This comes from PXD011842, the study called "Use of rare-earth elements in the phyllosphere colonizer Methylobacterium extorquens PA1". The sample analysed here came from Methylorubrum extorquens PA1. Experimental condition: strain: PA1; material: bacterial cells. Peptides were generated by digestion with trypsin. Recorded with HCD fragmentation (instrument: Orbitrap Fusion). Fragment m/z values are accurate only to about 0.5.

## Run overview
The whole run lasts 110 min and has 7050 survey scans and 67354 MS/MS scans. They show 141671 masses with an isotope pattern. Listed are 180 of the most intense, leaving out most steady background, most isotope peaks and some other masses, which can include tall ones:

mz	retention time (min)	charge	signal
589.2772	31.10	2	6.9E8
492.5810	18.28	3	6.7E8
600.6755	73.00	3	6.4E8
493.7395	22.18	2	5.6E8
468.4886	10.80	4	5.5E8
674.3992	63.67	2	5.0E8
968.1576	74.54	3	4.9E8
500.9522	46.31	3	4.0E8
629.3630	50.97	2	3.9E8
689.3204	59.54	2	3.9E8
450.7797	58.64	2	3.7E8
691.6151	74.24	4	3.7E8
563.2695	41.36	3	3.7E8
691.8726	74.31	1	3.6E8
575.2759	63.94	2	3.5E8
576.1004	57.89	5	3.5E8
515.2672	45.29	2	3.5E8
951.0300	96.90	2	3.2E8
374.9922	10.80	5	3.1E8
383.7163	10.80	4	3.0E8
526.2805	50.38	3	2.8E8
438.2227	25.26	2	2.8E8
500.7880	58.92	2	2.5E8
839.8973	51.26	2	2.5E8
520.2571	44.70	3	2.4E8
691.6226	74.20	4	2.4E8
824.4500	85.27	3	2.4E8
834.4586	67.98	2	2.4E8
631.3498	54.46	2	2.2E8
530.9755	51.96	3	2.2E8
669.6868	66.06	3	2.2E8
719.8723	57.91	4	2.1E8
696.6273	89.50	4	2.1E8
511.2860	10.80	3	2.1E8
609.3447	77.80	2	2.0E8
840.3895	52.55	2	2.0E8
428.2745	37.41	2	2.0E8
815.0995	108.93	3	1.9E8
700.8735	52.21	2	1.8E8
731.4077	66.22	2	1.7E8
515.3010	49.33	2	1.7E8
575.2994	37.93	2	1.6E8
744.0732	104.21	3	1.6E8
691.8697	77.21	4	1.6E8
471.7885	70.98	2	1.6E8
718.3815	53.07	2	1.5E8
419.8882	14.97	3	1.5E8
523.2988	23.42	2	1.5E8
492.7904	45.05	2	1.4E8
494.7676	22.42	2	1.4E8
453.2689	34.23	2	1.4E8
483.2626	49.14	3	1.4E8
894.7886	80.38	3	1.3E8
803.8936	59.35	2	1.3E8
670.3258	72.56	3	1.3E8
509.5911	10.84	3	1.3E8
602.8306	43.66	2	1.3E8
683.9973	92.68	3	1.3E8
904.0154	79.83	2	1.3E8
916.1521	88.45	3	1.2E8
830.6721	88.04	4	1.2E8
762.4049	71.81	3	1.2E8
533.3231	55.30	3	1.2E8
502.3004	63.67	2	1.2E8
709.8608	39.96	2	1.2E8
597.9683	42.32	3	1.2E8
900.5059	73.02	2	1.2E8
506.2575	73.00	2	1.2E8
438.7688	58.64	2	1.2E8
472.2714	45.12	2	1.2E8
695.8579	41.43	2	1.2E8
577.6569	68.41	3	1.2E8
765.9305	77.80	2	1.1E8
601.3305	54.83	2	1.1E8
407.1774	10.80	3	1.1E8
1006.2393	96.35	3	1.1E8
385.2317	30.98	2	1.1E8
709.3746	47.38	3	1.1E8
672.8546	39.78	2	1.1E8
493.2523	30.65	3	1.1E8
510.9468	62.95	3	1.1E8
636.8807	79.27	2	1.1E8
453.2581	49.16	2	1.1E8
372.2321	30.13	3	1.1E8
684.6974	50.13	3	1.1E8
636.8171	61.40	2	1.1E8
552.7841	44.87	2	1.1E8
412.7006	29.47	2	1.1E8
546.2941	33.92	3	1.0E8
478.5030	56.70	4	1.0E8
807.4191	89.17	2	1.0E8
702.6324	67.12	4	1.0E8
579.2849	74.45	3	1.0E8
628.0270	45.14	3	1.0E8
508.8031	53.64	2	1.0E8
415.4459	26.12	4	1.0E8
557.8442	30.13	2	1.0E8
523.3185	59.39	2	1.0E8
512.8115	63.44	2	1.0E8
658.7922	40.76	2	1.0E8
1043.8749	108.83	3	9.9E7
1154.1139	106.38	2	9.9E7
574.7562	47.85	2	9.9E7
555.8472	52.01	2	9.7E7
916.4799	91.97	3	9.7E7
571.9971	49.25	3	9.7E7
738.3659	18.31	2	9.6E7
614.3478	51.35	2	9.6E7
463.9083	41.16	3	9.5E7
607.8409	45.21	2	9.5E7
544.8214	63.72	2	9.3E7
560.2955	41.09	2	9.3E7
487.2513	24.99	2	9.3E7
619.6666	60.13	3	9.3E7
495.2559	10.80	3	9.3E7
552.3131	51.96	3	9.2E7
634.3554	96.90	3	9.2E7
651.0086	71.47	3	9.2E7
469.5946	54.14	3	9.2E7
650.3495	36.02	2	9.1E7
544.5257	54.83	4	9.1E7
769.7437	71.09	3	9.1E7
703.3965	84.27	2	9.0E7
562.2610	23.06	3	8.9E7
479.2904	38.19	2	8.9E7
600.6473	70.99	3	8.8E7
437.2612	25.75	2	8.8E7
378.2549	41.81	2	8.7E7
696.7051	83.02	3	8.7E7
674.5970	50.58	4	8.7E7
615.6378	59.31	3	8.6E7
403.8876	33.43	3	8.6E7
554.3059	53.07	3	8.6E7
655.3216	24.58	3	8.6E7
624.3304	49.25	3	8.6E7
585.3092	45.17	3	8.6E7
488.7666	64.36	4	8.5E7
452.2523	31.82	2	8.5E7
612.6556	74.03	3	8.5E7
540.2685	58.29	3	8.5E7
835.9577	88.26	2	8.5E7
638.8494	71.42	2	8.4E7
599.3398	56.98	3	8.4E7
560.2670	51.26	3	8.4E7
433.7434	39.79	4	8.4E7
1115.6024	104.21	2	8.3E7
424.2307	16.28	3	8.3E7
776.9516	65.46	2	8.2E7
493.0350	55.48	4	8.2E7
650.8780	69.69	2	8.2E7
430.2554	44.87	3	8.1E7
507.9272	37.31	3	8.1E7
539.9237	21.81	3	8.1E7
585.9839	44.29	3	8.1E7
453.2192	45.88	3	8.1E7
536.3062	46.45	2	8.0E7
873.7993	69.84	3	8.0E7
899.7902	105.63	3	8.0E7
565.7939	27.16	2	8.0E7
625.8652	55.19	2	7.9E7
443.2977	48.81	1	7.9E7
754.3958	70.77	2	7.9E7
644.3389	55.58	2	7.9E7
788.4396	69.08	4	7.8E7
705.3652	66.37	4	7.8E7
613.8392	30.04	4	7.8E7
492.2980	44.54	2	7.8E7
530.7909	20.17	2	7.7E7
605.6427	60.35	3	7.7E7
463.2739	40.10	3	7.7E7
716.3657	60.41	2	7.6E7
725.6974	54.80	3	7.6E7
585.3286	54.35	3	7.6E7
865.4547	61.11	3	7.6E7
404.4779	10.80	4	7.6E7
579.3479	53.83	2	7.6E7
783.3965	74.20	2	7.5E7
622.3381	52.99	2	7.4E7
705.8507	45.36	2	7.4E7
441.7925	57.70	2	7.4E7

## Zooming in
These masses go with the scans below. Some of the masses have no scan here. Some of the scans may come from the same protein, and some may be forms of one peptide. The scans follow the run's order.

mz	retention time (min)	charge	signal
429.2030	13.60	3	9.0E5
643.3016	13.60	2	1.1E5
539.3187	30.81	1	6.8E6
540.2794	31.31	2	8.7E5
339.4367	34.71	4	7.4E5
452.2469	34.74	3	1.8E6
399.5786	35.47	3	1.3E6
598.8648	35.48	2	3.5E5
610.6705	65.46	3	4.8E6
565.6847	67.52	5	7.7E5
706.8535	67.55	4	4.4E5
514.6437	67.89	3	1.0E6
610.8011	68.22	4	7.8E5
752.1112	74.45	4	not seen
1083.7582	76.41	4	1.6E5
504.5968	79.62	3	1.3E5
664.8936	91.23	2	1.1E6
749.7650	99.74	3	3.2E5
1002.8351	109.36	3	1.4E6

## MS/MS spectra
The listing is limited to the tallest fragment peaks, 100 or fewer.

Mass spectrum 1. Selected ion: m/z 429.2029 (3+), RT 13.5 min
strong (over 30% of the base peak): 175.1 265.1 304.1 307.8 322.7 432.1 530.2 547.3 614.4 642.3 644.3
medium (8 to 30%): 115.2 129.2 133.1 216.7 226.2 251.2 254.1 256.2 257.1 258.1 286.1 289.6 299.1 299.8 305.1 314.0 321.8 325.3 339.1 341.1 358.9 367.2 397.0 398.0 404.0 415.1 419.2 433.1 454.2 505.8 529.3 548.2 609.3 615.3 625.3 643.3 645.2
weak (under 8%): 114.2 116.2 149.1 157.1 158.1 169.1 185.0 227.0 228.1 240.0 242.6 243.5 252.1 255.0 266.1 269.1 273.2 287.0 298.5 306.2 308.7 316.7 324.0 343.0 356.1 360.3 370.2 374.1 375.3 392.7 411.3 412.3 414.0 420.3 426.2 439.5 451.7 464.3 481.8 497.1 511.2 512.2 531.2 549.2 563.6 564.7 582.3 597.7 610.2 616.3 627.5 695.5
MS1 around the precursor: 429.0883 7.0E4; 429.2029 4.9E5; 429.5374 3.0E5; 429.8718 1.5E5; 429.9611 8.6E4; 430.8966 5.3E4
Best match: C(+57.02)DRPIPQDER 0.99
Source protein: CTP synthase (pyrG, B7KUU9, Methylorubrum extorquens)
Marked peaks: a1 = 133.1 | y1-H2O = 157.1 | y1 = 175.1 | b3++ = 216.7 | b4++ = 265.1 | y2-H2O = 286.1 | y2 = 304.1 | b5++ = 321.8 | y5++ = 322.7 | y3 = 419.2 | y3 isotope = 420.3 | b3 = 432.1 | b3 isotope = 433.1 | y8++ = 505.8 | b4-H2O = 511.2 | b4 = 529.3 | y4 = 547.3 | y4 isotope = 548.2 | b5 = 642.3 | b5 isotope = 643.3 | y5 = 644.3 | y5 isotope = 645.2

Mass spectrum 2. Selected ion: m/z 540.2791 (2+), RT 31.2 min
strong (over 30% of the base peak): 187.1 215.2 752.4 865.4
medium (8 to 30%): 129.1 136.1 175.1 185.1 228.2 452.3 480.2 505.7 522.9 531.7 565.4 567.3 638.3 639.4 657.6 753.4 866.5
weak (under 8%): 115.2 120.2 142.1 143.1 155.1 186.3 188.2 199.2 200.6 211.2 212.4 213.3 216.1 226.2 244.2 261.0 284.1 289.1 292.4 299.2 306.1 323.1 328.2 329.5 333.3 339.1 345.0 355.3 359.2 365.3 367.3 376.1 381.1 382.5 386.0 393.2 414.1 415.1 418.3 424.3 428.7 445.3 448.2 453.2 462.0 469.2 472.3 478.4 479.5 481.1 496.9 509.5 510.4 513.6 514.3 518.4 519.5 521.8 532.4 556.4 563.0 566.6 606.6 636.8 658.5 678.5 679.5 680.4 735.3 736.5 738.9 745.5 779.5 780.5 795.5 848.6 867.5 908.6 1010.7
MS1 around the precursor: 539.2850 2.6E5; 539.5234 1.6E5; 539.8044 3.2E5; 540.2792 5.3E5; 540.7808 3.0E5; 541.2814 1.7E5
Best match: TIINASSSMR 0.99
Source protein: Response regulator transcription factor (KEC54_23205, A0AAX3WFF5, Methylorubrum extorquens)
Marked peaks: y1 = 175.1 | a2 = 187.1 | b2 = 215.2 | y2-NH3 = 289.1 | y2 = 306.1 | b3 = 328.2 | y3 = 393.2 | b4-H2O = 424.3 | y4 = 480.2 | y4 isotope = 481.1 | y5 = 567.3 | y6 = 638.3 | y6 isotope = 639.4 | y7-NH3 = 735.3 | y7-NH3 isotope = 736.5 | y7 = 752.4 | y7 isotope = 753.4 | y8 = 865.4 | y8 isotope = 866.5

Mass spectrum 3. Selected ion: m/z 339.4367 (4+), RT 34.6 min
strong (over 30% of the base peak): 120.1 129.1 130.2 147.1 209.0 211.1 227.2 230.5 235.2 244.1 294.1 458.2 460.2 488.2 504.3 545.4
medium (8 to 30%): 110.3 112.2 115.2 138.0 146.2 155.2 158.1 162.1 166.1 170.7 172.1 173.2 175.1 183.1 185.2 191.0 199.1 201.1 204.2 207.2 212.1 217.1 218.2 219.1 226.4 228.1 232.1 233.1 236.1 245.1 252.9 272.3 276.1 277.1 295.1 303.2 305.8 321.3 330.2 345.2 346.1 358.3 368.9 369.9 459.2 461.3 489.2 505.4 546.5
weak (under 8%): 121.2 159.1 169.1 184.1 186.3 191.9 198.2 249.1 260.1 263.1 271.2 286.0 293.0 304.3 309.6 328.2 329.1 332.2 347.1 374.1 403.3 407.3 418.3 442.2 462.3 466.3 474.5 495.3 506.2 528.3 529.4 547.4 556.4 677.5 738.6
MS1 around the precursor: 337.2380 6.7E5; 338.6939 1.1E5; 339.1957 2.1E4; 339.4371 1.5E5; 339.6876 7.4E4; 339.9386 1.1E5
Best match: SRPFEPHPLFK 0.99
Source protein: CTP synthase (pyrG, B7KUU9, Methylorubrum extorquens)
Marked peaks: imm(F) = 120.1 | y1-H2O = 129.1 | y1 = 147.1 | b2-NH3 = 227.2 | b2 = 244.1 | y2-H2O = 276.1 | y2 = 294.1 | y5++ = 321.3 | y6++ = 369.9 | y3 = 407.3 | b4 = 488.2 | b4 isotope = 489.2 | y4 = 504.3 | y4 isotope = 505.4 | y9++ = 556.4 | y6 = 738.6

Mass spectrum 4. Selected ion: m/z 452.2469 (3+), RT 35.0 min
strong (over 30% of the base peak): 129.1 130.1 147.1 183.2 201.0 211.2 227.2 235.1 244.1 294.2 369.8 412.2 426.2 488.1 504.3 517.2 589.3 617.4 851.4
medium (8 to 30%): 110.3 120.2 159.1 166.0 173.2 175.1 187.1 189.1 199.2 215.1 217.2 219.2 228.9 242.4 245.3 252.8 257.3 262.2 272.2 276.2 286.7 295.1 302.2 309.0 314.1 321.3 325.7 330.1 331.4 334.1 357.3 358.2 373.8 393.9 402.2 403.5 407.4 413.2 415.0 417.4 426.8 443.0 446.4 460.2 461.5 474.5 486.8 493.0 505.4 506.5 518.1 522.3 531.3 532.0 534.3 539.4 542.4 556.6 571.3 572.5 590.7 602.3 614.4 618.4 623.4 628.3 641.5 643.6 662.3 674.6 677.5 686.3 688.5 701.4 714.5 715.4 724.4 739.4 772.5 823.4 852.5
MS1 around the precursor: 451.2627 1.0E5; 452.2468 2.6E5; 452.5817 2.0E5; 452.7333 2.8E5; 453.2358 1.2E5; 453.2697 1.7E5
Same neutral mass as scan 3, in a different charge state and at about the same time. Shared peaks include that scan's b2, y1, y2, y3, y4, y5++ and y6++.
Best match: SRPFEPHPLFK 0.99
Source protein: CTP synthase (pyrG, B7KUU9, Methylorubrum extorquens)
Marked peaks: y1-H2O = 129.1 | y1 = 147.1 | b2 = 244.1 | y2 = 294.2 | y5++ = 321.3 | y6++ = 369.8 | y3 = 407.4 | b7++ = 426.2 | y4 = 504.3 | y4 isotope = 505.4 | b9++ = 531.3 | b5 = 617.4 | b5 isotope = 618.4 | b7 = 851.4 | b7 isotope = 852.5

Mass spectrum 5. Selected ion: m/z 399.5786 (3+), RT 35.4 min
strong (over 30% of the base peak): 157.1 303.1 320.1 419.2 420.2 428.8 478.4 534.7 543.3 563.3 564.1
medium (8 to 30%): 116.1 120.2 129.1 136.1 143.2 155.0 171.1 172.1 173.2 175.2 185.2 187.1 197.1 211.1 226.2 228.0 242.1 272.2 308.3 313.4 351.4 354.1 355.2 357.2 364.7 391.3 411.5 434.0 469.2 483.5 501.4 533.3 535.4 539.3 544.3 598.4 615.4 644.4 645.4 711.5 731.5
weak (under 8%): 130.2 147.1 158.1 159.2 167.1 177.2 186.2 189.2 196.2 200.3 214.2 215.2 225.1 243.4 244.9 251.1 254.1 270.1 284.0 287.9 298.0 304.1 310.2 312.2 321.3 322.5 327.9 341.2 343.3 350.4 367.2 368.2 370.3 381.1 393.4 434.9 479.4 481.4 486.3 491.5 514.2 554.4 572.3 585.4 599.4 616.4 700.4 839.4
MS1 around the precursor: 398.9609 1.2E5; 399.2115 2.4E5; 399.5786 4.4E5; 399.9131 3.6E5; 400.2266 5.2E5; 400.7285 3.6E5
Best match: AGLVQIAVNRR 0.99
Source protein: Response regulator transcription factor (KEC54_23205, A0AAX3WFF5, Methylorubrum extorquens)
Marked peaks: b2 = 129.1 | y1-H2O = 157.1 | y1 = 175.2 | b3 = 242.1 | y5++ = 308.3 | b4 = 341.2 | y9+++ = 357.2 | y6++ = 364.7 | y7++ = 428.8 | b9++ = 434.0 | b5 = 469.2 | y8++ = 478.4 | y9++ = 534.7 | y10++ = 563.3 | y5 = 615.4 | y5 isotope = 616.4

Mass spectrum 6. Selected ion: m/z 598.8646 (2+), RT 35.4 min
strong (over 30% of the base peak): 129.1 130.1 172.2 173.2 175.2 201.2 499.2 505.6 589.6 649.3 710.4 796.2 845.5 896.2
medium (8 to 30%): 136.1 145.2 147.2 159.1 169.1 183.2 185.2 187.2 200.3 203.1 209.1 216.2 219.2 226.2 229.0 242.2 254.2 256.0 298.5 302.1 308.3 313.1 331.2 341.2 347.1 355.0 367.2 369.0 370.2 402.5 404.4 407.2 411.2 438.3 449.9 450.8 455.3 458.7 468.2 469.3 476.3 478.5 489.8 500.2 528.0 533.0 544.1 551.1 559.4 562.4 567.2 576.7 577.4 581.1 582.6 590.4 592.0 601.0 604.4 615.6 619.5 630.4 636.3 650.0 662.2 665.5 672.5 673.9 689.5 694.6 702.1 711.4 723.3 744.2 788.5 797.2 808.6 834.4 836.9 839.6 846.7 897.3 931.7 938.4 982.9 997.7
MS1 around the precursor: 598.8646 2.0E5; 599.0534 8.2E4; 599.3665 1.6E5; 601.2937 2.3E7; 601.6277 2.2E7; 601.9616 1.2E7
Same neutral mass as scan 5, at another charge and at about the same time. Shared peaks include that scan's b2, b3, b4, b5 and y1.
Best match: AGLVQIAVNRR 0.99
Source protein: Response regulator transcription factor (KEC54_23205, A0AAX3WFF5, Methylorubrum extorquens)
Marked peaks: b2 = 129.1 | y1 = 175.2 | b3 = 242.2 | y2 = 331.2 | b4 = 341.2 | b5 = 469.3 | precursor-H2O++ = 589.6

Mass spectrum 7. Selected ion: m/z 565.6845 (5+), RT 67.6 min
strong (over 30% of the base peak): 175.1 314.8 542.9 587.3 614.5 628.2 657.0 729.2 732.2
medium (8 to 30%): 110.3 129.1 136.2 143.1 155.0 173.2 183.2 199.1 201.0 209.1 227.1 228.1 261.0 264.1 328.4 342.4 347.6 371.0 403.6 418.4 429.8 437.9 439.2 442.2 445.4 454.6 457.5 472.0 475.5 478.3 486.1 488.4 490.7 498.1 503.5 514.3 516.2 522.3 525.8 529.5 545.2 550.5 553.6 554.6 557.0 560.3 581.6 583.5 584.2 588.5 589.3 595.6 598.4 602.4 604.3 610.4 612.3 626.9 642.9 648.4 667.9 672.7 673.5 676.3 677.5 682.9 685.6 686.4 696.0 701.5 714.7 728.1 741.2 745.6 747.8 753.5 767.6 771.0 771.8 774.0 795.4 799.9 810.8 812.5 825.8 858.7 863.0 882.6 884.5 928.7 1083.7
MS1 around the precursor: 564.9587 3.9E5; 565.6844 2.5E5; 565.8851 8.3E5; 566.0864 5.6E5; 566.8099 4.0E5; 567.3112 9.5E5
Best match: EAGLDREILAHFQMEPETEPKLDR 0.99
Source protein: CTP synthase (pyrG, B7KUU9, Methylorubrum extorquens)
Marked peaks: a2 = 173.2 | y1 = 175.1 | b2 = 201.0 | y5++ = 314.8 | b4 = 371.0 | b5 = 486.1 | y9++ = 542.9 | y5 = 628.2 | b13++ = 741.2 | b8 = 884.5

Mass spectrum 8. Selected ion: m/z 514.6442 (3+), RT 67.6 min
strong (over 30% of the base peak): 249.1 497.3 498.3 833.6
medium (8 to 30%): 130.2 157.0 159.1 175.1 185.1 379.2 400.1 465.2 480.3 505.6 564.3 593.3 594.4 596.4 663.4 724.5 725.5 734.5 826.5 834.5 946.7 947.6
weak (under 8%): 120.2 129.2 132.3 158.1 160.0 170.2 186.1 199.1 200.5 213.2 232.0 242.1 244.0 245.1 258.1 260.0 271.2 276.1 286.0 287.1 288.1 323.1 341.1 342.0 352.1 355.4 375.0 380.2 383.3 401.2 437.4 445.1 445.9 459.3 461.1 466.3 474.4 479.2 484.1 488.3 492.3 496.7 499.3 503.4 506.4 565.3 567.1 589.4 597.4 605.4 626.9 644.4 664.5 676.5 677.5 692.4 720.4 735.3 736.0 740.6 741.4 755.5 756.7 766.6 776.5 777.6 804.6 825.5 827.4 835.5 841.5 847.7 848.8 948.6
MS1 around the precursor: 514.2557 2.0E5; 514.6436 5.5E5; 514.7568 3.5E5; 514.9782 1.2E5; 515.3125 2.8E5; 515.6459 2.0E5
Best match: VDHIVVLGLVPPGAR 0.99
Source protein: Methionine biosynthesis protein MetW (metW, A0AAX3WK66, Methylorubrum extorquens)
Marked peaks: y1 = 175.1 | y5++ = 249.1 | y4 = 400.1 | y4 isotope = 401.2 | b4 = 465.2 | b4 isotope = 466.3 | y5-NH3 = 480.3 | y5 = 497.3 | y5 isotope = 498.3 | b5 = 564.3 | b5 isotope = 565.3 | y6 = 596.4 | y6 isotope = 597.4 | b6 = 663.4 | b7 = 776.5 | b8 = 833.6 | b8 isotope = 834.5 | b9 = 946.7

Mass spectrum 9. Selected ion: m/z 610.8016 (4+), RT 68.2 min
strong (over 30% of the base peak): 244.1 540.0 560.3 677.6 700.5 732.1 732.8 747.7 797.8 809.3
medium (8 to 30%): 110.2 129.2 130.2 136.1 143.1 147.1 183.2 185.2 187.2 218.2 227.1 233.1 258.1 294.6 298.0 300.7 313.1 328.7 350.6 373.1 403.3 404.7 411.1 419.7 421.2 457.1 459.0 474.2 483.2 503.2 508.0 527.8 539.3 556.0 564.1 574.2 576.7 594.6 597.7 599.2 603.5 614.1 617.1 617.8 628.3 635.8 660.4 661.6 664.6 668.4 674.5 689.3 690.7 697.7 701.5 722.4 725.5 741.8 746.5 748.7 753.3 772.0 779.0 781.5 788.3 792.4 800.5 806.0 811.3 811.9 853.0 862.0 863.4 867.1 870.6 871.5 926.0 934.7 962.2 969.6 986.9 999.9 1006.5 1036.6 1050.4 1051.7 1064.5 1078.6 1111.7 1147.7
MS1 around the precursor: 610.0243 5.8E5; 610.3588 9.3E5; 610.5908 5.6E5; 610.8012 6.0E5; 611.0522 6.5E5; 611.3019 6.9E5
Best match: EAGLDREILAHFQMEPETEPK 0.99
Source protein: CTP synthase (pyrG, B7KUU9, Methylorubrum extorquens)
Marked peaks: imm(H) = 110.2 | y1 = 147.1 | y2 = 244.1 | b3 = 258.1 | y3 = 373.1 | y4 = 474.2 | b11++ or y5 = 603.5 | y6 = 700.5 | y6 isotope = 701.5 | y12++ = 722.4 | b13-H2O++ = 732.1 | y19+++ = 747.7 | b7-H2O = 753.3 | y13++ = 779.0

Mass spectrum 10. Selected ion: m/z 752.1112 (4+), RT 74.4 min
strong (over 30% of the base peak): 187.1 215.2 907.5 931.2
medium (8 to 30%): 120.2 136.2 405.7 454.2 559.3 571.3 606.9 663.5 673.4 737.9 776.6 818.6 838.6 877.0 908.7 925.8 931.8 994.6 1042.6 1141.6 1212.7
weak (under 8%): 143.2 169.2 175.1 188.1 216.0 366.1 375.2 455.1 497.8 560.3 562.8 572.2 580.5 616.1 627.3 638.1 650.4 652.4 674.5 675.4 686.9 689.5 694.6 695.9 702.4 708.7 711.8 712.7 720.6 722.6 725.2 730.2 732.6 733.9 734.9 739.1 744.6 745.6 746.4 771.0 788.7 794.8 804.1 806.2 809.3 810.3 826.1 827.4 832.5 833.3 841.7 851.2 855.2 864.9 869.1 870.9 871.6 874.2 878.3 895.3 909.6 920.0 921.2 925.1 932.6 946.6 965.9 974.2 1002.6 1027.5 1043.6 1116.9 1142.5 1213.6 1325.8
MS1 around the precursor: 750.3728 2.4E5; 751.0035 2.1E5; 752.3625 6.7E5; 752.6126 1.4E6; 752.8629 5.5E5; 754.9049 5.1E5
Best match: TLYDSVNEHTVC(+57.02)NFLAFSPHNPSSIR 0.99
Source protein: A alpha-helical domain with a conserved ER moti (BK022_10330, A0A1S1P4Z6, Methylorubrum extorquens)
Marked peaks: imm(F) = 120.2 | imm(Y) = 136.2 | y1 = 175.1 | a2 = 187.1 | b2 = 215.2 | y3 = 375.2 | y7++ = 405.7 | y8++ = 454.2 | y5 = 559.3 | y5 isotope = 560.3 | y10++ = 571.3 | y11++ = 606.9 | y12++ = 663.5 | y6 = 673.4 | y6 isotope = 674.5 | y20+++ = 776.6 | y22+++ = 838.6 | y23+++ = 877.0 | y8 = 907.5 | y8 isotope = 908.7 | y24+++ = 931.2 | y17++ = 974.2 | y9 = 994.6 | y18++ = 1042.6 | y10 = 1141.6 | y11 = 1212.7 | y12 = 1325.8

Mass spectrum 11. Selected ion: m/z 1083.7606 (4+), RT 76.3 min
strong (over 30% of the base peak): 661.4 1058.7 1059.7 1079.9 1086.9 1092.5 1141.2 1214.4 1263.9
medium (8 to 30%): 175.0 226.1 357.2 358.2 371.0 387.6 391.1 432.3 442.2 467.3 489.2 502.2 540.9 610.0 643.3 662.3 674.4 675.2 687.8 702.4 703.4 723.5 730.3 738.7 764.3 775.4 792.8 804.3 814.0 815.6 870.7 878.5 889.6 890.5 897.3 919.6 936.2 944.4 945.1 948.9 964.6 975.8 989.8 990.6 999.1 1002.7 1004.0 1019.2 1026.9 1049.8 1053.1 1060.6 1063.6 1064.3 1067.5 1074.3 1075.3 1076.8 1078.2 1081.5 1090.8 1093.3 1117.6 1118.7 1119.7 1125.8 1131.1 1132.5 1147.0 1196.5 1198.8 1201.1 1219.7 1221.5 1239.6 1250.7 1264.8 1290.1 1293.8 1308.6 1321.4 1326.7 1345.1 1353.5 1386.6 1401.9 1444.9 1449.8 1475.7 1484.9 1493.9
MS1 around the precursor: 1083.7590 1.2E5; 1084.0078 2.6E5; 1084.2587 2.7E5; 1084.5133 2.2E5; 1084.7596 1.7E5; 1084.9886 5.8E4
Best match: KLDPYLNVDPGTMSPTQHGEVFVTDDGAETDLDLGHYER 0.99
Source protein: CTP synthase (pyrG, B7KUU9, Methylorubrum extorquens)
Marked peaks: y1 = 175.0 | b3 = 357.2 | y3 = 467.3 | y10++ = 610.0 | y5 = 661.4 | y5 isotope = 662.3 | y7 = 889.6 | y7 isotope = 890.5 | y8 = 1002.7 | b19++ or y18++ = 1026.9 | b9 = 1058.7 | y19++ = 1076.8 | y30+++ = 1092.5 | y9 = 1117.6 | y20++ = 1141.2 | b22++ = 1214.4 | b23++ = 1263.9 | y26++ or b13 = 1444.9 | y13 = 1475.7

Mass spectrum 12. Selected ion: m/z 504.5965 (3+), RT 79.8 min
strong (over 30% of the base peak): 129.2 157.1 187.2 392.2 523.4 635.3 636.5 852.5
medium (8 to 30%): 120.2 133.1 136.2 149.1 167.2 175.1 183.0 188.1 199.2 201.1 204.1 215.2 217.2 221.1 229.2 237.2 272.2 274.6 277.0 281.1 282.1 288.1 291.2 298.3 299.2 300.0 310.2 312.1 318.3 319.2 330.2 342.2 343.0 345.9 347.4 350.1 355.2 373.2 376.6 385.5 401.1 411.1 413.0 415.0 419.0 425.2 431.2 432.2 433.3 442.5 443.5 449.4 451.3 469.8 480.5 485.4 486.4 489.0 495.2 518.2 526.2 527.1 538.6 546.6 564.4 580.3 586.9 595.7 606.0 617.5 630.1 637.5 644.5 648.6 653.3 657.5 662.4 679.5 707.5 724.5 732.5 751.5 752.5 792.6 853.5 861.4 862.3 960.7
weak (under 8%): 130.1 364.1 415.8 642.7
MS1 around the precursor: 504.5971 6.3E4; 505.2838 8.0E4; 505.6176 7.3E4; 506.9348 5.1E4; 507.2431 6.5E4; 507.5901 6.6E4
Best match: DVDTIYAVPLSYR 0.99
Source protein: CTP synthase (pyrG, B7KUU9, Methylorubrum extorquens)
Marked peaks: imm(Y) = 136.2 | y1-H2O = 157.1 | y1 = 175.1 | a2 = 187.2 | b2 = 215.2 | b3 = 330.2 | y3 = 425.2 | b4 = 431.2 | y5 = 635.3 | y5 isotope = 636.5 | b6 = 707.5

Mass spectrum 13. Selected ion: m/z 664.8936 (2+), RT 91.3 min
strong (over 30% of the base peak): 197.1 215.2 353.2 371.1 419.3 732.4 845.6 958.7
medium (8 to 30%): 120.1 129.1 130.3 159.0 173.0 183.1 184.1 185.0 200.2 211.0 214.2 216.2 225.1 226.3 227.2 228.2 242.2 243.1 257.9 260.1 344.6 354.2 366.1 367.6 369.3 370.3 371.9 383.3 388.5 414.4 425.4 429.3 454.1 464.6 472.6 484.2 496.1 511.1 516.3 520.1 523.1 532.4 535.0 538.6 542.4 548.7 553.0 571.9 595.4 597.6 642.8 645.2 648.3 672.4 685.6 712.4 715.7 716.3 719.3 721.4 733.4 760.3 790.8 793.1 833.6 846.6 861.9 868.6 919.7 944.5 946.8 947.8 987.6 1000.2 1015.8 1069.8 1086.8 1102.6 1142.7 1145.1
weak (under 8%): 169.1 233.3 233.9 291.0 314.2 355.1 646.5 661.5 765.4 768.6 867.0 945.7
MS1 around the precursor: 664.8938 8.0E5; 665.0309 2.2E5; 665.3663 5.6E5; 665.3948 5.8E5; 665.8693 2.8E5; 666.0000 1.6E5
Best match: ELQILSLLSQGK 0.99
Source protein: Response regulator transcription factor (KEC54_23205, A0AAX3WFF5, Methylorubrum extorquens)
Marked peaks: y1-H2O = 129.1 | a2 = 215.2 | b2-H2O = 225.1 | b2 = 243.1 | b3-H2O = 353.2 | b3 = 371.1 | b3 isotope = 371.9 | y4 = 419.3 | b4 = 484.2 | y5 = 532.4 | y6 = 645.2 | y7 = 732.4 | y7 isotope = 733.4 | y8 = 845.6 | y8 isotope = 846.6 | y9 = 958.7 | y10 = 1086.8

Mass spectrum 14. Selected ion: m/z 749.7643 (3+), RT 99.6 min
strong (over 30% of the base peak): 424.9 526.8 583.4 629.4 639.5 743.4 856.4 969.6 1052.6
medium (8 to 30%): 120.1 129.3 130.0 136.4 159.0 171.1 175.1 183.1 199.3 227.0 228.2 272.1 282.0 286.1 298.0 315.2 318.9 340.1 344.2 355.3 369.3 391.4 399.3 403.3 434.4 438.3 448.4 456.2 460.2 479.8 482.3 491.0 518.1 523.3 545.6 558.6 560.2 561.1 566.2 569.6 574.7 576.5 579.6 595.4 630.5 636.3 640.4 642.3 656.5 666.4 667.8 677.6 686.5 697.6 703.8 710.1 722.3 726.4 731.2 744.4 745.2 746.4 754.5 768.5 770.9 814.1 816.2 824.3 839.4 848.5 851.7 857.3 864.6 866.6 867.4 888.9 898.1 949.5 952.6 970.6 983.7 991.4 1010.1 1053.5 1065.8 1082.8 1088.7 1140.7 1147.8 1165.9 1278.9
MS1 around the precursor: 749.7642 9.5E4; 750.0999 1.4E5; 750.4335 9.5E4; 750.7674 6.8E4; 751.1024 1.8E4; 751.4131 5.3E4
Best match: ESIKPVLVADLLILNPEMPR 0.99
Source protein: A alpha-helical domain with a conserved ER moti (BK022_10330, A0A1S1P4Z6, Methylorubrum extorquens)
Marked peaks: y1 = 175.1 | y2 = 272.1 | y3 = 403.3 | b10++ = 526.8 | b11++ = 583.4 | y5 = 629.4 | y5 isotope = 630.5 | y6-NH3 = 726.4 | y6 = 743.4 | y6 isotope = 744.4 | y7 = 856.4 | y7 isotope = 857.3 | b8 = 866.6 | y8 = 969.6 | y8 isotope = 970.6 | b10 = 1052.6 | b10 isotope = 1053.5 | y9 = 1082.8 | b12 = 1278.9

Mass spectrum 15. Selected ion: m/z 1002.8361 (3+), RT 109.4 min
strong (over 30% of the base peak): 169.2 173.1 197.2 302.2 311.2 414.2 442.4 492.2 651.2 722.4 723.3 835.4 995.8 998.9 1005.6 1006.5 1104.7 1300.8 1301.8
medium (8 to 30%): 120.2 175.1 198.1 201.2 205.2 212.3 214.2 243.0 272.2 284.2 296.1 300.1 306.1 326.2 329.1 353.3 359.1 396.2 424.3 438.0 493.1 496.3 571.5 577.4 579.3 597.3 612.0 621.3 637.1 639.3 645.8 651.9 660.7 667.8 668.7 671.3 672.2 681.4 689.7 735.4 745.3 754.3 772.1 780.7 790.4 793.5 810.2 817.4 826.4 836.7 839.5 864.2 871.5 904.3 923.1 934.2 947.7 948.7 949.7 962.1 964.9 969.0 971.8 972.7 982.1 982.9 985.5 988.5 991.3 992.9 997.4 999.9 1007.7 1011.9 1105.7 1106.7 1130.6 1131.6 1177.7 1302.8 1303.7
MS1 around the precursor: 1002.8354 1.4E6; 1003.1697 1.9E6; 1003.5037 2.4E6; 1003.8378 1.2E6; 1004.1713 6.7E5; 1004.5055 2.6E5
Best match: SLAGIEGANSTEFGATAEPVVGLLTEWMR 0.99
Source protein: CTP synthase (pyrG, B7KUU9, Methylorubrum extorquens)
Marked peaks: imm(F) = 120.2 | a2 = 173.1 | y1 = 175.1 | b2 = 201.2 | b3 = 272.2 | b4-H2O or y4++ = 311.2 | b5 = 442.4 | y3 = 492.2 | y3 isotope = 493.1 | y4 = 621.3 | y11++ = 651.2 | b14++ = 667.8 | b8-H2O = 681.4 | y5 = 722.4 | y6 = 835.4 | y7 = 948.7 | y8 = 1005.6 | y8 isotope = 1006.5 | y9 = 1104.7 | y9 isotope = 1105.7 | b12 = 1130.6 | b12 isotope = 1131.6 | y11 = 1300.8 | y11 isotope = 1301.8

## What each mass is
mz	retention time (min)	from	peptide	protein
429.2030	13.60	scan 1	C(+57.02)DRPIPQDER	pyrG
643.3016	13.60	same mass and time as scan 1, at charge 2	C(+57.02)DRPIPQDER	pyrG
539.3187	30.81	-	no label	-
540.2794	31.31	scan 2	TIINASSSMR	Response regulator transcription factor (A0AAX3WFF5)
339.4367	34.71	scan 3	SRPFEPHPLFK	pyrG
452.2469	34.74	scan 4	SRPFEPHPLFK	pyrG
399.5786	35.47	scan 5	AGLVQIAVNRR	Response regulator transcription factor (A0AAX3WFF5)
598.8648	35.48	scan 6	AGLVQIAVNRR	Response regulator transcription factor (A0AAX3WFF5)
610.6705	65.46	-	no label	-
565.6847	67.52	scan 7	EAGLDREILAHFQMEPETEPKLDR	pyrG
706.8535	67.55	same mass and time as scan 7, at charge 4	EAGLDREILAHFQMEPETEPKLDR	pyrG
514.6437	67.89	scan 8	VDHIVVLGLVPPGAR	metW
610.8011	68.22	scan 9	EAGLDREILAHFQMEPETEPK	pyrG
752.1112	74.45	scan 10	TLYDSVNEHTVC(+57.02)NFLAFSPHNPSSIR	A alpha-helical domain with a conserved ER moti (A0A1S1P4Z6)
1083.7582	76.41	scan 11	KLDPYLNVDPGTMSPTQHGEVFVTDDGAETDLDLGHYER	pyrG
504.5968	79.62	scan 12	DVDTIYAVPLSYR	pyrG
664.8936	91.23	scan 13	ELQILSLLSQGK	Response regulator transcription factor (A0AAX3WFF5)
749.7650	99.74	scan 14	ESIKPVLVADLLILNPEMPR	A alpha-helical domain with a conserved ER moti (A0A1S1P4Z6)
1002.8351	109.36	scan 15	SLAGIEGANSTEFGATAEPVVGLLTEWMR	pyrG

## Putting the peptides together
- Scans 1, 3, 4, 7, 9, 11, 12 and 15: 7 peptides of CTP synthase (pyrG, B7KUU9, Methylorubrum extorquens). These scans cover residues 39-77, 211-220, 239-275, 393-421 and 519-529 of its 542 residues.
- Scans 2, 5, 6 and 13: 3 peptides of Response regulator transcription factor (KEC54_23205, A0AAX3WFF5, Methylorubrum extorquens). These scans cover residues 167-178, 193-202 and 211-221 of its 225 residues.
- Scans 10 and 14: 2 peptides of A alpha-helical domain with a conserved ER moti (BK022_10330, A0A1S1P4Z6, Methylorubrum extorquens). These scans cover residues 62-87 and 221-240 of its 314 residues.